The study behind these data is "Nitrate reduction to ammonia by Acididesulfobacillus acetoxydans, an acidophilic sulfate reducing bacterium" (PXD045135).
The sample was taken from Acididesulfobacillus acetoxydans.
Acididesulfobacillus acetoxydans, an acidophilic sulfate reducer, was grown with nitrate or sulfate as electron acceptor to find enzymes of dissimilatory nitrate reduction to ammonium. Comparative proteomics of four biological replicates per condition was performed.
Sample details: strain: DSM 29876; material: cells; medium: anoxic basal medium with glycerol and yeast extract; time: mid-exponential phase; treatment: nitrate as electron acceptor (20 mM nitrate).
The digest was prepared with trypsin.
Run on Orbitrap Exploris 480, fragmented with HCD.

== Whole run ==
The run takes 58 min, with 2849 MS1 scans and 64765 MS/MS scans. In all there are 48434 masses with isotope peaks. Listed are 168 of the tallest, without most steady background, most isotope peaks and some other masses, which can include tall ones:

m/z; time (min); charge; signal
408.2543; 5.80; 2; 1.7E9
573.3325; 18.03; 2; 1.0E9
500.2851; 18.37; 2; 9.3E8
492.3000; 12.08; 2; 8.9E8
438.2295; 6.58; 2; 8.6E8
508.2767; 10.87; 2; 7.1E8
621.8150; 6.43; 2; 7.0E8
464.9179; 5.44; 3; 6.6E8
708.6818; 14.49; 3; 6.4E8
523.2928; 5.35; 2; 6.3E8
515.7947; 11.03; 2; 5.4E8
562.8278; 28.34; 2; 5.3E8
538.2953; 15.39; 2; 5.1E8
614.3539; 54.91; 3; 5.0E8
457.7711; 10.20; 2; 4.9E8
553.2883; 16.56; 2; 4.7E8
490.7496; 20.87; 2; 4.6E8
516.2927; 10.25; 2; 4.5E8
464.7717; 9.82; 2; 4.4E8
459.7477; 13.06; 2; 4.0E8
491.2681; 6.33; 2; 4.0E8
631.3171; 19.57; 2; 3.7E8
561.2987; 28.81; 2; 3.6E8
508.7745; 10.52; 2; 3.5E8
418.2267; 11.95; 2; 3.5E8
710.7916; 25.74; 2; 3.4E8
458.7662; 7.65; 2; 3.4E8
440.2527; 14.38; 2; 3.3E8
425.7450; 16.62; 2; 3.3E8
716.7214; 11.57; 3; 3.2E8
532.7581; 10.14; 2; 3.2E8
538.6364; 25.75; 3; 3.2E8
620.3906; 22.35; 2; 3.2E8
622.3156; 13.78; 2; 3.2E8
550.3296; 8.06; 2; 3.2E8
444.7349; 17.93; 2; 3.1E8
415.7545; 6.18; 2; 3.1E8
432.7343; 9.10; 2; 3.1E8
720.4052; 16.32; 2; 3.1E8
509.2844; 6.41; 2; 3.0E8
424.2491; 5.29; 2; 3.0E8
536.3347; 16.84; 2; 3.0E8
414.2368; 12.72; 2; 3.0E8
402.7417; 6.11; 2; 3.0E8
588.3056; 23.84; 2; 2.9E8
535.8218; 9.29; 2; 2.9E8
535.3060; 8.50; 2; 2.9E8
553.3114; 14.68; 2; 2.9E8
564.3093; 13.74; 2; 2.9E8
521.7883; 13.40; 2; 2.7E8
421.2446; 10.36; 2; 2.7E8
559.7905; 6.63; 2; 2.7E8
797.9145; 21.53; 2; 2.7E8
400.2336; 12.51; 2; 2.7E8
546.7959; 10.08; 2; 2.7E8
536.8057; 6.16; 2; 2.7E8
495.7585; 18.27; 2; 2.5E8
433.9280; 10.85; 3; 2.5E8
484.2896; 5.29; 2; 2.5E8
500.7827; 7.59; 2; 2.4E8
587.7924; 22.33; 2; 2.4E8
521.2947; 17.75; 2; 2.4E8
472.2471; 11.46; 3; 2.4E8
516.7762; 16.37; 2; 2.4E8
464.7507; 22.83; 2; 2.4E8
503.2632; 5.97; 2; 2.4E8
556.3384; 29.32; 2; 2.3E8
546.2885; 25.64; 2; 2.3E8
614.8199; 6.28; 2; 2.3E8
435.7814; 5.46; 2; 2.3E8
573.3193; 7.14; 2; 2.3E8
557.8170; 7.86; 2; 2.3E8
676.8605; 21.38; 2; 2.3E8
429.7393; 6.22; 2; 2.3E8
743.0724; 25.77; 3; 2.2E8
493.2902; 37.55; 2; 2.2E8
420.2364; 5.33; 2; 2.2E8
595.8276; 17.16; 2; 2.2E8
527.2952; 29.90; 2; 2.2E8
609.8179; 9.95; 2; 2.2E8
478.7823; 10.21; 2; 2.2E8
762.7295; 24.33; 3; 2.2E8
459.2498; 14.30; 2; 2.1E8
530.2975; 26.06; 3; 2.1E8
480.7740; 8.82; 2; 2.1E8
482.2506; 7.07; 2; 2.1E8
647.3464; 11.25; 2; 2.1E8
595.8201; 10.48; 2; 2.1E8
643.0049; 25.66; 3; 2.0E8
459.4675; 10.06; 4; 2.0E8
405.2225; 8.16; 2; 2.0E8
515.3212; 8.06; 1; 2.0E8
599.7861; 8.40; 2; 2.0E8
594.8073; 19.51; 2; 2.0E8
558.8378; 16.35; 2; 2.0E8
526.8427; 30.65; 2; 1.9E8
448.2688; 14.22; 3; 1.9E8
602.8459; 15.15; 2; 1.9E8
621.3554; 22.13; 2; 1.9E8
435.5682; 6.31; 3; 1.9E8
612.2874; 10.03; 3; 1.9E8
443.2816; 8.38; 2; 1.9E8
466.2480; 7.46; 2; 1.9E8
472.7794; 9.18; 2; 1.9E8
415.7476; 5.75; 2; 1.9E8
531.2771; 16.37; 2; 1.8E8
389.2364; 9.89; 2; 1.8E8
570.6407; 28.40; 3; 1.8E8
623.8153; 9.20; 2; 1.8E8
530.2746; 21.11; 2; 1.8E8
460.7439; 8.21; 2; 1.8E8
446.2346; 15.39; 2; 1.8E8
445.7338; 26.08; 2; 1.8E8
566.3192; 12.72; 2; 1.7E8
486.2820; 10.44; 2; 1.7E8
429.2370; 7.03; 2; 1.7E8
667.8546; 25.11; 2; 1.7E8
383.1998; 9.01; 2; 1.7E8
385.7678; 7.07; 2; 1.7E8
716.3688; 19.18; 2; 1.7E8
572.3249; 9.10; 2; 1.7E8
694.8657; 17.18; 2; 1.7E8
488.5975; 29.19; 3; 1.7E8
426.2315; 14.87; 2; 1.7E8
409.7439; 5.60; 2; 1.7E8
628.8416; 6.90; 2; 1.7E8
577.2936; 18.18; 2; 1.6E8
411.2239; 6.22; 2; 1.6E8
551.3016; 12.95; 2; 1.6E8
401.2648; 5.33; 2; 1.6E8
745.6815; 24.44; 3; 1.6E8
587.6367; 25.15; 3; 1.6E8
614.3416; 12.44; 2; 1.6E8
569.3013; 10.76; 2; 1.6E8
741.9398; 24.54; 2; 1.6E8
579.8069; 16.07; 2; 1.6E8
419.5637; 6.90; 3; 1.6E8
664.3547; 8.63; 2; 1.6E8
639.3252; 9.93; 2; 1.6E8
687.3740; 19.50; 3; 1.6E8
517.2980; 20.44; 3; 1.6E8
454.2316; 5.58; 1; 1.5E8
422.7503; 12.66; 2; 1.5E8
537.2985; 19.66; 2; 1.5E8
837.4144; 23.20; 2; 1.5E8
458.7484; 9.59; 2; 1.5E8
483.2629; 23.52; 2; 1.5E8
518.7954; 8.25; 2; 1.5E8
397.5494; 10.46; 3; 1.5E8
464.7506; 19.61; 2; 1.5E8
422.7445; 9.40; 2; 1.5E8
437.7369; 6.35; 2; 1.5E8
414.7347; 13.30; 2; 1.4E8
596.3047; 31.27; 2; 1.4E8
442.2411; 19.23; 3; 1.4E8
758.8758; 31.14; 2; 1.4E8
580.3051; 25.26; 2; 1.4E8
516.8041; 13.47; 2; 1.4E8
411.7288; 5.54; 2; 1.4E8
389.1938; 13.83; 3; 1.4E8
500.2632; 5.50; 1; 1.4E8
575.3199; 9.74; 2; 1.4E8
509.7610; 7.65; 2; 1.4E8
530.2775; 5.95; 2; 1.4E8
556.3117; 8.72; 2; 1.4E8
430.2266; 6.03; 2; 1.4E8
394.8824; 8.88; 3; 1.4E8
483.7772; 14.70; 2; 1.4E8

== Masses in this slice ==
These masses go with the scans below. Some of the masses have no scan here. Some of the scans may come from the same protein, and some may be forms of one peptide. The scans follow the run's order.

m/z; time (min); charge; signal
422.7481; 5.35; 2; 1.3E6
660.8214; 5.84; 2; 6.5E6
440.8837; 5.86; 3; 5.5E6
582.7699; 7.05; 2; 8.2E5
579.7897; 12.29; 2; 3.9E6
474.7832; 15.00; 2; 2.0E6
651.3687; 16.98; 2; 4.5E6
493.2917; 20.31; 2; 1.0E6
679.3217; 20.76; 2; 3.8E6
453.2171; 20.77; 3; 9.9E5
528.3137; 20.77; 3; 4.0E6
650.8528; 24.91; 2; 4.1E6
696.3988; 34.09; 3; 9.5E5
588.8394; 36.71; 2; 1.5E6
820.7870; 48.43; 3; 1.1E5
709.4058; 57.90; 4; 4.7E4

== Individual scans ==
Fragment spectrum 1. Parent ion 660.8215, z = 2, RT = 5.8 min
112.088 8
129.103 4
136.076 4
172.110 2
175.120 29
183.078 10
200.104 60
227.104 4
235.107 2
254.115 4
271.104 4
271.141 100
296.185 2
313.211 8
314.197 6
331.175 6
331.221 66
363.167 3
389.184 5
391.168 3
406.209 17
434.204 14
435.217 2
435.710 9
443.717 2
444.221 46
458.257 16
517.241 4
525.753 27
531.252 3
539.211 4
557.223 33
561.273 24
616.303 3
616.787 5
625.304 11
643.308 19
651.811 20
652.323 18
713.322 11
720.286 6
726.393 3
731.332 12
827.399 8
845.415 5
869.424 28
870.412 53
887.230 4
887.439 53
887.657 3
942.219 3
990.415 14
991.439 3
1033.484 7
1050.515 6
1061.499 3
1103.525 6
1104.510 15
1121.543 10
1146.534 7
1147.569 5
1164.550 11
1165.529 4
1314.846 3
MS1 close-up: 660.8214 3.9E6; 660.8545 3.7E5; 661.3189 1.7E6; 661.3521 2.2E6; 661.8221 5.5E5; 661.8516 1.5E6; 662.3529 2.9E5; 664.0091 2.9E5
Labelled peaks: [(175.12, "y1"), (331.22, "y2"), (331.18, "y6 2+"), (887.44, "y8"), (444.22, "y8 2+"), (1050.52, "y9"), (525.75, "y9 2+"), (1121.54, "y10"), (561.27, "y10 2+"), (625.30, "y11 2+"), (200.10, "b2"), (271.14, "b3"), (434.20, "b4"), (531.25, "b5"), (990.42, "b10"), (1146.53, "b11"), (313.21, "y2-H2O"), (314.20, "y2-NH3"), (869.42, "y8-H2O"), (870.41, "y8-NH3"), (435.22, "y8-H2O 2+"), (435.71, "y8-NH3 2+"), (1033.48, "y9-NH3"), (517.24, "y9-NH3 2+"), (1103.53, "y10-H2O"), (1104.51, "y10-NH3"), (616.30, "y11-H2O 2+"), (616.79, "y11-NH3 2+"), (183.08, "b2-NH3"), (254.12, "b3-NH3"), (172.11, "a2"), (406.21, "a4"), (651.81, "precursor-H2O 2+"), (227.10, "int. PE"), (235.11, "int. AY"), (363.17, "int. QAY"), (557.22, "int. PEGSAD"), (112.09, "imm R-NH3"), (136.08, "imm Y")]
Peptide call: AQAYPEGSADRR - secure
Source protein: GDP-mannose 4,6-dehydratase (gmd, A0A8S0WKS7)

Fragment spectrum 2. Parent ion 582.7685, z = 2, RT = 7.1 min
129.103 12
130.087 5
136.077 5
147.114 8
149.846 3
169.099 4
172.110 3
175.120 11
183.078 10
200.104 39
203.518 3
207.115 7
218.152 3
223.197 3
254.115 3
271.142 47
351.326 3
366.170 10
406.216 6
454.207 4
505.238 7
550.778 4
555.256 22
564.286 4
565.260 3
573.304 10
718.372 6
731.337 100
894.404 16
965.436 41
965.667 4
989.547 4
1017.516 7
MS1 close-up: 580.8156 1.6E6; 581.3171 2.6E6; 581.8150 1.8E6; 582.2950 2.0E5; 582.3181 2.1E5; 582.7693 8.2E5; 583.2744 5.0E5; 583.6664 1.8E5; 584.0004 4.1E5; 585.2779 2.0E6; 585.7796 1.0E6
Against scan 1, the neutral mass is about 156.11 Da lighter. Recurring here: scan 1's b2, b3 and y1. Shifted by that mass, divided by the ion's charge: scan 1's y8 to 731.34 (y7 here), y8 2+ to 366.17 (y7 2+ here), y9 to 894.40 (y8 here), y10 to 965.44 (y9 here).
Labelled peaks: [(175.12, "y1"), (505.24, "y5"), (731.34, "y7"), (366.17, "y7 2+"), (894.40, "y8"), (965.44, "y9"), (200.10, "b2"), (271.14, "b3"), (183.08, "b2-NH3"), (254.12, "b3-NH3"), (172.11, "a2"), (136.08, "imm Y")]
Peptide call: AQAYPEGSADR - secure
Source protein: GDP-mannose 4,6-dehydratase (gmd, A0A8S0WKS7)

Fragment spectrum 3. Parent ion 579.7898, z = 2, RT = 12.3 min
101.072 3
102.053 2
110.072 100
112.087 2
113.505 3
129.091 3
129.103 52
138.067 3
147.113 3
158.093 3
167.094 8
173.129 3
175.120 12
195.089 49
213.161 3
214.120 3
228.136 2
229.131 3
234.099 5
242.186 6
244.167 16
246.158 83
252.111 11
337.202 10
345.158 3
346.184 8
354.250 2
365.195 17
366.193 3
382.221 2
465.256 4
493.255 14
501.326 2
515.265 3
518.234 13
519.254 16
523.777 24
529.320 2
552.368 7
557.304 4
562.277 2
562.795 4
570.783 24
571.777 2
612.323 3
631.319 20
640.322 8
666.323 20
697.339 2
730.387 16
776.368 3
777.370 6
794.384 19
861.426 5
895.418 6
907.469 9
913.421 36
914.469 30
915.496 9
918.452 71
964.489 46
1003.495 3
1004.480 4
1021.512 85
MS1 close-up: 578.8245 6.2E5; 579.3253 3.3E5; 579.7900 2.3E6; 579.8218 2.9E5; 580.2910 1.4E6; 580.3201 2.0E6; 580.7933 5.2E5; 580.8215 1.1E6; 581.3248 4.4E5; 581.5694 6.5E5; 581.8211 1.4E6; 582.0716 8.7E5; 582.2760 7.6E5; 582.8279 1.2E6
Labelled peaks: [(175.12, "y1"), (246.16, "y2"), (519.25, "y5"), (666.32, "y6"), (794.38, "y7"), (907.47, "y8"), (964.49, "y9"), (1021.51, "y10"), (195.09, "b2"), (252.11, "b3"), (365.20, "b4"), (493.26, "b5"), (640.32, "b6"), (697.34, "b7"), (913.42, "b9"), (158.09, "y1-NH3"), (229.13, "y2-NH3"), (776.37, "y7-H2O"), (1003.50, "y10-H2O"), (1004.48, "y10-NH3"), (234.10, "b3-H2O"), (895.42, "b9-H2O"), (167.09, "a2"), (337.20, "a4"), (465.26, "a5"), (570.78, "precursor-H2O 2+"), (228.14, "int. GGL"), (101.07, "imm Q"), (110.07, "imm H"), (112.09, "imm R-NH3")]
Peptide call: HGGLQFGTDAR - secure
Source protein: Dihydroorotate dehydrogenase (pyrD, A0A8S0WQT4)

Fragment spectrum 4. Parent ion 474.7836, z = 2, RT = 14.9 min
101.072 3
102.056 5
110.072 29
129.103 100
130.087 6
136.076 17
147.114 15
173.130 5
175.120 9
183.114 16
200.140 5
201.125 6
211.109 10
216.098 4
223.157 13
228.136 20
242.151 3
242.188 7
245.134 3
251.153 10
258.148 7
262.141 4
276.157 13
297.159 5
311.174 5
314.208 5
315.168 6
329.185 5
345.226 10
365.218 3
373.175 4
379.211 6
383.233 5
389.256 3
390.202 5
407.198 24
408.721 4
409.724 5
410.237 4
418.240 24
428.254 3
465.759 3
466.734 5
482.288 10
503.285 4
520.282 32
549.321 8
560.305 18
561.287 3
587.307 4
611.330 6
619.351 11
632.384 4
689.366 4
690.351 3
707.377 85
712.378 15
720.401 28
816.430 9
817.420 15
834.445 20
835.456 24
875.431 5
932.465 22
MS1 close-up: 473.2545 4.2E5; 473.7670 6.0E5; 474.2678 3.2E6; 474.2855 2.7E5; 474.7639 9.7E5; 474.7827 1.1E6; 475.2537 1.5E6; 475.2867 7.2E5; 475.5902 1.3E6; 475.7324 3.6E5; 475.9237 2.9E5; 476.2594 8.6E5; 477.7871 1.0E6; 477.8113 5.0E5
Labelled peaks: [(147.11, "y1"), (262.14, "y2"), (390.20, "y3"), (503.29, "y4"), (560.31, "y5"), (707.38, "y6"), (418.24, "y7 2+"), (242.19, "b2"), (389.26, "b3"), (129.10, "y1-H2O"), (130.09, "y1-NH3"), (373.18, "y3-NH3"), (689.37, "y6-H2O"), (690.35, "y6-NH3"), (409.72, "y7-NH3 2+"), (101.07, "imm Q")]
Peptide call: IKFGLQDK - secure
Source protein: GDP-mannose 4,6-dehydratase (gmd, A0A8S0WKS7)
Likely interfering peptide: LNTVIMEK (2+, m/z 474.27): b2 228.14, y2 276.16, b3 329.19, y3 407.20, b4 428.25, y4 520.28, y5 619.35, y6 720.40, y7 834.45

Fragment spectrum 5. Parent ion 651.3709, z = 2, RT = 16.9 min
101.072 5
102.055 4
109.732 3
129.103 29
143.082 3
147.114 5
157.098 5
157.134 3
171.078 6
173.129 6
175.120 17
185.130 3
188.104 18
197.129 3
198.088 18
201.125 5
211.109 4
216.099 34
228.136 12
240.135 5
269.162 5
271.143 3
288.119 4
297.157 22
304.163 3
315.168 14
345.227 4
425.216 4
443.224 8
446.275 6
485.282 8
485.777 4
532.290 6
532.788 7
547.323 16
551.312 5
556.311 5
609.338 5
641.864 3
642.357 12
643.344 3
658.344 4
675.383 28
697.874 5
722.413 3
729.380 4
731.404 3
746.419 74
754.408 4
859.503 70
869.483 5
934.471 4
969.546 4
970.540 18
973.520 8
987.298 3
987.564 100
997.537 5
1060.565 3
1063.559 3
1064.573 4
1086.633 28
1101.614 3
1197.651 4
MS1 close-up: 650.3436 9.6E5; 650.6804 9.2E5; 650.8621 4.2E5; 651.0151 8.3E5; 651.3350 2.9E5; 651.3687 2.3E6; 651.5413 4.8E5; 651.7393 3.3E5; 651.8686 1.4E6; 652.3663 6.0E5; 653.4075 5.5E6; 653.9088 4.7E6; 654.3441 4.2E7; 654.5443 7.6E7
Labelled peaks: [(175.12, "y1"), (345.23, "y3"), (446.28, "y4"), (547.32, "y5"), (675.38, "y6"), (746.42, "y7"), (859.50, "y8"), (987.56, "y9"), (1086.63, "y10"), (216.10, "b2"), (315.17, "b3"), (443.22, "b4"), (556.31, "b5"), (969.55, "y9-H2O"), (970.54, "y9-NH3"), (485.28, "y9-H2O 2+"), (485.78, "y9-NH3 2+"), (198.09, "b2-H2O"), (297.16, "b3-H2O"), (425.22, "b4-H2O"), (609.34, "b6-H2O"), (188.10, "a2"), (642.36, "precursor-H2O 2+"), (157.13, "int. LA-CO"), (173.13, "int. TV-CO"), (185.13, "int. LA"), (201.13, "int. TV"), (228.14, "int. VQ"), (101.07, "imm Q")]
Peptide call: NTVQLAQTTGLR - probable
Source protein: 1-(5-phosphoribosyl)-5-[(5-phosphoribosylamino)methylideneamino] imidazole-4-carboxamide isomerase (hisA, A0A8S0XCF9)

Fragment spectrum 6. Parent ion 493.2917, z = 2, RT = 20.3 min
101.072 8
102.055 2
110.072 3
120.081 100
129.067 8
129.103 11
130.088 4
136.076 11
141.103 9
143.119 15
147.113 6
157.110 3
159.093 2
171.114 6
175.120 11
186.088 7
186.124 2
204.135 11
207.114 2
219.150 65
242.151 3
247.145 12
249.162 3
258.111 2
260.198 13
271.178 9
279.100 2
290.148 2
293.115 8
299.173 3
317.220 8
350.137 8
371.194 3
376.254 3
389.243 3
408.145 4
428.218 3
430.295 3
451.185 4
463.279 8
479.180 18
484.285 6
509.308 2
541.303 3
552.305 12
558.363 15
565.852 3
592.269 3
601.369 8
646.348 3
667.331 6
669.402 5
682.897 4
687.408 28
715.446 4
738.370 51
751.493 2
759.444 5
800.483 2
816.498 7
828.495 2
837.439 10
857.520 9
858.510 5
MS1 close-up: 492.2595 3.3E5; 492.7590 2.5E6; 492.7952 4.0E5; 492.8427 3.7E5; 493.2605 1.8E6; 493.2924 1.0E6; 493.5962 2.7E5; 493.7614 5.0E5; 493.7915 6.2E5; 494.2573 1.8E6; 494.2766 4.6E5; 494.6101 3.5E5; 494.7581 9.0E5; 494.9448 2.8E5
Labelled peaks: [(147.11, "y1"), (204.14, "y2"), (317.22, "y3"), (558.36, "y6"), (687.41, "y7"), (857.52, "y9"), (129.07, "b2"), (186.09, "b3"), (299.17, "b4"), (428.22, "b5"), (129.10, "y1-H2O"), (130.09, "y1-NH3"), (186.12, "y2-H2O"), (669.40, "y7-H2O"), (101.07, "a2"), (271.18, "a4"), (484.29, "precursor-H2O 2+"), (242.15, "int. AGI"), (258.11, "int. EGA"), (371.19, "int. AGIE"), (102.06, "imm E")]
Peptide call: GAGIEGAIIGK - secure
Source protein: 1-(5-phosphoribosyl)-5-[(5-phosphoribosylamino)methylideneamino] imidazole-4-carboxamide isomerase (hisA, A0A8S0XCF9)
Likely interfering peptide: FVADYEIK (2+, m/z 492.76): b2 247.15, y2 260.20, y3 389.24, y4 552.31, y5 667.33, y6 738.37, y7 837.44

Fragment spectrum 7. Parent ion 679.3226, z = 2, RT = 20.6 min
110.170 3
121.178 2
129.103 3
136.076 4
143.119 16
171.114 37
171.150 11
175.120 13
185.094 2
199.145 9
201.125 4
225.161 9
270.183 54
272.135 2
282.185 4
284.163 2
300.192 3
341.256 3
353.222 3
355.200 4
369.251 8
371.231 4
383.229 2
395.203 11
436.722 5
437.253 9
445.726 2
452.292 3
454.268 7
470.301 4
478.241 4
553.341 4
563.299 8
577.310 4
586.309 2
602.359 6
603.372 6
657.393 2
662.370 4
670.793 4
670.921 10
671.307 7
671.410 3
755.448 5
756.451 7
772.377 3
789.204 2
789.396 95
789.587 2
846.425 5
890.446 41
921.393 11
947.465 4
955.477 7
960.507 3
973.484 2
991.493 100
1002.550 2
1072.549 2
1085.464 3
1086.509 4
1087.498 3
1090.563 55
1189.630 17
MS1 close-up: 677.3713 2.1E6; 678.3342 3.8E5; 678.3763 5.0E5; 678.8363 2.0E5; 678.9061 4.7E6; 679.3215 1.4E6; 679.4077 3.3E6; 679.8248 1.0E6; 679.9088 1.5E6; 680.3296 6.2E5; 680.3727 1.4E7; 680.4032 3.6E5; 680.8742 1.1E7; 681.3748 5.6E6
Labelled peaks: [(175.12, "y1"), (437.25, "y3"), (1086.51, "y9"), (272.14, "b2"), (921.39, "b8"), (136.08, "imm Y")]
Peptide call: RDWGYAGDYVR - probable
Source protein: GDP-mannose 4,6-dehydratase (gmd, A0A8S0WKS7)

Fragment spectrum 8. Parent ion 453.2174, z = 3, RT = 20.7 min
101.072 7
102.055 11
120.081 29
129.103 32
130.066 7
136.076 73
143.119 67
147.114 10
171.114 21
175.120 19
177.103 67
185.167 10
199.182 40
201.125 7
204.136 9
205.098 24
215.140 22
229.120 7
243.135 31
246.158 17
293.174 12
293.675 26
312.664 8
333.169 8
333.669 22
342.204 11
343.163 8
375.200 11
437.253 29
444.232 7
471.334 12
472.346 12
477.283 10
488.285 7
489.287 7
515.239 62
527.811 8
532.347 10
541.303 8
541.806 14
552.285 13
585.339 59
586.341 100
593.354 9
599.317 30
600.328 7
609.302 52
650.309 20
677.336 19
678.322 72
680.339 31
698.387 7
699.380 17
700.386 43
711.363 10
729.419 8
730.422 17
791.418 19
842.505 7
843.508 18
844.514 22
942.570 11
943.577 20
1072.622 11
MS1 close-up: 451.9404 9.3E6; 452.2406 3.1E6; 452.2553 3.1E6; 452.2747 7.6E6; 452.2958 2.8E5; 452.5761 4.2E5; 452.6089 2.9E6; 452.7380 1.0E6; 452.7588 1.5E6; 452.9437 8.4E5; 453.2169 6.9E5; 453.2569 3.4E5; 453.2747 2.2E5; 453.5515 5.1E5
Labelled peaks: [(175.12, "y1"), (437.25, "y3"), (552.29, "y4"), (609.30, "y5"), (680.34, "y6"), (515.24, "b4"), (136.08, "imm Y")]
Peptide call: RDWGYAGDYVR - secure
Source protein: GDP-mannose 4,6-dehydratase (gmd, A0A8S0WKS7)
Likely interfering peptide: GFNPLEAR (2+, m/z 452.24): b2 205.10, y2 246.16, y3 375.20, y4 488.29, y5 585.34, y6 699.38

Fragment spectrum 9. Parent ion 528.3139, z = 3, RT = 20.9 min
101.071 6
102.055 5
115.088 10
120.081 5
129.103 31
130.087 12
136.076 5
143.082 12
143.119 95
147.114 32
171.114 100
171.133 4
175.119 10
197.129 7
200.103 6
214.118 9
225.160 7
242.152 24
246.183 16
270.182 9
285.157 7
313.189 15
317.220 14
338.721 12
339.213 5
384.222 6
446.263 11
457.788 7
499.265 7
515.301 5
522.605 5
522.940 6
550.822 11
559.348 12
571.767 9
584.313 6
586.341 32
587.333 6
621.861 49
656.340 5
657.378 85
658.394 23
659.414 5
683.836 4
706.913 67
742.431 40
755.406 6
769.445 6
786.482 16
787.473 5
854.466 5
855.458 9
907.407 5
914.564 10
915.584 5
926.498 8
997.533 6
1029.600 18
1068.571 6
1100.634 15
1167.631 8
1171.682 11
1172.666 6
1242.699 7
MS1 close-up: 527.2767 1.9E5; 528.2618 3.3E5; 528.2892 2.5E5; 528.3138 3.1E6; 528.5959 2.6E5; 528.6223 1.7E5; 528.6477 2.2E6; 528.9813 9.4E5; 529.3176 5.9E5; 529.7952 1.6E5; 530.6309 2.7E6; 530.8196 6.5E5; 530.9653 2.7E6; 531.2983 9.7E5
Labelled peaks: [(147.11, "y1"), (246.18, "y2"), (317.22, "y3"), (446.26, "y4"), (559.35, "y5"), (786.48, "y7"), (914.56, "y8"), (457.79, "y8 2+"), (1029.60, "y9"), (515.30, "y9 2+"), (1100.63, "y10"), (550.82, "y10 2+"), (1171.68, "y11"), (586.34, "y11 2+"), (621.86, "y12 2+"), (657.38, "y13 2+"), (706.91, "y14 2+"), (742.43, "y15 2+"), (171.11, "b2"), (270.18, "b3"), (129.10, "y1-H2O"), (130.09, "y1-NH3"), (769.45, "y7-NH3"), (143.12, "a2"), (115.09, "int. AA-CO"), (143.08, "int. AA"), (214.12, "int. AAA"), (242.15, "int. AVA"), (285.16, "int. AAAA"), (313.19, "int. AVAA"), (101.07, "imm Q"), (102.06, "imm E")]
Peptide call: VAVAAAADKQVLEAVK - secure
Source protein: Phosphate acetyltransferase (DEACI_0827, A0A8S0WQP3)

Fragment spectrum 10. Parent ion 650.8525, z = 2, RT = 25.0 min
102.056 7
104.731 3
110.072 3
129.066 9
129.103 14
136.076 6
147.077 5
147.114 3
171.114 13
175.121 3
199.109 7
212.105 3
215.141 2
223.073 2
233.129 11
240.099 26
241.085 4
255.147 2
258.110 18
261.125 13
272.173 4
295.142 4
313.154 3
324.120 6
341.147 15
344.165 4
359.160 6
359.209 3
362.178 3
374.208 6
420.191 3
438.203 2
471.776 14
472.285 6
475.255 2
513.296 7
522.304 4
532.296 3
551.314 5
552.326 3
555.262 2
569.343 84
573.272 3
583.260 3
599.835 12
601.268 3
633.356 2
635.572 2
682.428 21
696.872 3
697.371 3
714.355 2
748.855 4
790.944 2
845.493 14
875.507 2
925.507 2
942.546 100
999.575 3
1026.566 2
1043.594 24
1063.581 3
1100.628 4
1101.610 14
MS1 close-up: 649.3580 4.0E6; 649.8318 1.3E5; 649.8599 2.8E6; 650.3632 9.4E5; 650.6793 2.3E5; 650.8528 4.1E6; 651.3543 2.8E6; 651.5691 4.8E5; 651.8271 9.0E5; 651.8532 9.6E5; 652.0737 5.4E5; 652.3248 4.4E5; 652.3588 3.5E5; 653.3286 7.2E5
Labelled peaks: [(175.12, "y1"), (272.17, "y2"), (359.21, "y3"), (472.29, "y4"), (569.34, "y5"), (682.43, "y6"), (845.49, "y7"), (942.55, "y8"), (471.78, "y8 2+"), (1043.59, "y9"), (522.30, "y9 2+"), (258.11, "b2"), (359.16, "b3"), (255.15, "y2-NH3"), (1026.57, "y9-NH3"), (513.30, "y9-H2O 2+"), (240.10, "b2-H2O"), (241.09, "b2-NH3"), (341.15, "b3-H2O"), (438.20, "b4-H2O"), (601.27, "b5-H2O"), (714.36, "b6-H2O"), (102.06, "a1"), (171.11, "int. TP-CO"), (199.11, "int. TP"), (233.13, "int. PY-CO"), (261.13, "int. PY"), (374.21, "int. PYL"), (475.26, "int. TPYL"), (136.08, "imm Y")]
Peptide call: EQTPYLPLSPR - secure
Source protein: 3-keto-5-aminohexanoate cleavage enzyme (DEACI_2076, A0A8S0X569)

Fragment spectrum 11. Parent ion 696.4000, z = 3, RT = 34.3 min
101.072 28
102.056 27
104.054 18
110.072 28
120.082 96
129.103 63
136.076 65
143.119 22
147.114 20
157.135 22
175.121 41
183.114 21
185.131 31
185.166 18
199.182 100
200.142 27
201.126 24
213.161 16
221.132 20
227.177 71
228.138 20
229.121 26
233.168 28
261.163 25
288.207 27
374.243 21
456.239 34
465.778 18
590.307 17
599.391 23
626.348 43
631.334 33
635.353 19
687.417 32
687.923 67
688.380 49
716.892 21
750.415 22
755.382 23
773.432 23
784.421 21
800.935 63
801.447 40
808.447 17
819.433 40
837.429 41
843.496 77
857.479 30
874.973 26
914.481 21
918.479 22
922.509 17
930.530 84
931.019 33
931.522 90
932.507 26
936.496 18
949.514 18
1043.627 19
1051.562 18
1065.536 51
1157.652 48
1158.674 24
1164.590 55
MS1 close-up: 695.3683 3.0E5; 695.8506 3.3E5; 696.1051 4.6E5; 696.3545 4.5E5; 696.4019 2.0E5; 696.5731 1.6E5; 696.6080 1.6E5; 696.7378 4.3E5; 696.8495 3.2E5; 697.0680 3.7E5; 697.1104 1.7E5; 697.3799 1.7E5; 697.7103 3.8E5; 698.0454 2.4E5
Labelled peaks: [(147.11, "y1"), (843.50, "y7"), (465.78, "y8 2+"), (1043.63, "y9"), (750.42, "y14 2+"), (800.94, "y15 2+"), (857.48, "y16 2+"), (931.02, "y17 2+"), (227.18, "b2"), (374.24, "b3"), (930.53, "b9"), (1157.65, "b11"), (129.10, "y1-H2O"), (922.51, "y17-NH3 2+"), (199.18, "a2"), (228.14, "int. GGI"), (101.07, "imm Q"), (102.06, "imm E"), (120.08, "imm F")]
Peptide call: LLFLTDGGINISPTLEQKK - secure
Source protein: Phosphate acetyltransferase (DEACI_0827, A0A8S0WQP3)

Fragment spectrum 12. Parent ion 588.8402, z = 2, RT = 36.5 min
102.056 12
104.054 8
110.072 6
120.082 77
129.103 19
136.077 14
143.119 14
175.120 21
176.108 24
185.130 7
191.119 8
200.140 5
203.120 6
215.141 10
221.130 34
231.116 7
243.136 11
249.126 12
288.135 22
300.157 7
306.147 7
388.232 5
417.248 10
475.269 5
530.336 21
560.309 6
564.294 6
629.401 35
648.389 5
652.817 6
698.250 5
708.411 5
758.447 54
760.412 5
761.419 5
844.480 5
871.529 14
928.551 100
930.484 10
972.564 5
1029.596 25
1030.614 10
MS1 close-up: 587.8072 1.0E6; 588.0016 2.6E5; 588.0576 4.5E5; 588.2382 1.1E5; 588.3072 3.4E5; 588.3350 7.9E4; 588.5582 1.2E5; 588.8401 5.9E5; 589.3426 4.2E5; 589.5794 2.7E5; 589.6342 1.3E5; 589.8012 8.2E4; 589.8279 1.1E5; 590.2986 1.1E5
Labelled peaks: [(175.12, "y1"), (417.25, "y3"), (530.34, "y4"), (629.40, "y5"), (758.45, "y6"), (871.53, "y7"), (928.55, "y8"), (1029.60, "y9"), (249.13, "b2"), (306.15, "b3"), (231.12, "b2-H2O"), (288.14, "b3-H2O"), (221.13, "a2"), (215.14, "int. LE-CO"), (243.14, "int. LE"), (300.16, "int. GLE"), (102.06, "imm E"), (120.08, "imm F")]
Peptide call: FTGLEVLLER - secure
Source protein: Phosphate acetyltransferase (DEACI_0827, A0A8S0WQP3)

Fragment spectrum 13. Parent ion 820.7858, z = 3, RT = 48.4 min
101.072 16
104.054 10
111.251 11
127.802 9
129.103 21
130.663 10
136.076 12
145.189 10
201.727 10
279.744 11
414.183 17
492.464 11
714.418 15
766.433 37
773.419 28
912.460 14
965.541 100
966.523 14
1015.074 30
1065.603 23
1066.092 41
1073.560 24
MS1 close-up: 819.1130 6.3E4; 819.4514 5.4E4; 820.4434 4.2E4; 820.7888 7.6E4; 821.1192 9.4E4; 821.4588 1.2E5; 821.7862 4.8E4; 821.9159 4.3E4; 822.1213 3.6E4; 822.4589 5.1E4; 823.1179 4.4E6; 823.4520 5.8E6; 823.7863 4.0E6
Labelled peaks: [(773.42, "y7"), (1073.56, "y11"), (965.54, "y19 2+"), (1015.07, "y20 2+"), (1065.60, "y21 2+"), (414.18, "b4-H2O"), (101.07, "imm Q"), (104.05, "imm M")]
Peptide call: MAQTVGLIDPLLIGSGVGIEDLAR + a sodium ion in place of a proton (+21.982 Da) (site open) - uncertain
Source protein: Phosphate acetyltransferase (DEACI_0827, A0A8S0WQP3), if the peptide is right

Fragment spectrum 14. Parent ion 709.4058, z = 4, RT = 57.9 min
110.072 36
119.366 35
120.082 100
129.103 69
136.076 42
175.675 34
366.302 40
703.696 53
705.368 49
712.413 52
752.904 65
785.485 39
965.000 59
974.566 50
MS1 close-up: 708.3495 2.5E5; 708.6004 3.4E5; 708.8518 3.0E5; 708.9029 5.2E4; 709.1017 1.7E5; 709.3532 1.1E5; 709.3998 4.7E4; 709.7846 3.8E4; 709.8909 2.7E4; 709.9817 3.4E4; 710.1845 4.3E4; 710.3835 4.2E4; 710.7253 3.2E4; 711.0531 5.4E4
Labelled peaks: nothing assigned
Peptide call: unknown

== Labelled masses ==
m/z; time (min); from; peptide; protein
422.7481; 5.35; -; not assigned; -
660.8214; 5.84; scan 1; AQAYPEGSADRR; gmd
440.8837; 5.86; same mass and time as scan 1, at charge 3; AQAYPEGSADRR; gmd
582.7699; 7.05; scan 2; AQAYPEGSADR; gmd
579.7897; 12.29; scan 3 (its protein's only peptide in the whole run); HGGLQFGTDAR; pyrD (rests on one peptide)
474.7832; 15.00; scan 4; IKFGLQDK; gmd
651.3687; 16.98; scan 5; NTVQLAQTTGLR; hisA
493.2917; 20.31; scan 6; GAGIEGAIIGK; hisA
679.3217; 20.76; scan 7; RDWGYAGDYVR; gmd
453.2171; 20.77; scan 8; RDWGYAGDYVR; gmd
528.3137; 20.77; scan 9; VAVAAAADKQVLEAVK; Phosphate acetyltransferase (A0A8S0WQP3)
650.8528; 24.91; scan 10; EQTPYLPLSPR; 3-keto-5-aminohexanoate cleavage enzyme (A0A8S0X569)
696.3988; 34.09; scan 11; LLFLTDGGINISPTLEQKK; Phosphate acetyltransferase (A0A8S0WQP3)
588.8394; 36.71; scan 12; FTGLEVLLER; Phosphate acetyltransferase (A0A8S0WQP3)
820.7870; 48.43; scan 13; MAQTVGLIDPLLIGSGVGIEDLAR, carrying a sodium ion in place of a proton (+21.982 Da) at an undetermined site (only a guess); Phosphate acetyltransferase (A0A8S0WQP3), if the peptide is right
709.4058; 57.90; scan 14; not assigned; -

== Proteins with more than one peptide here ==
- Scans 1, 2, 4, 7 and 8: 4 peptides of GDP-mannose 4,6-dehydratase (gmd, A0A8S0WKS7). These scans cover residues 198-205, 215-225 and 367-378 of its 392 residues.
- Scans 5 and 6: 2 peptides of 1-(5-phosphoribosyl)-5-[(5-phosphoribosylamino)methylideneamino] imidazole-4-carboxamide isomerase (hisA, A0A8S0XCF9). These scans cover residues 181-192 and 215-225 of its 243 residues.
- Scans 9, 11 and 12: 3 peptides of Phosphate acetyltransferase (DEACI_0827, A0A8S0WQP3). These scans cover residues 3-12, 21-36 and 137-155 of its 303 residues. Scan 13 may belong here too.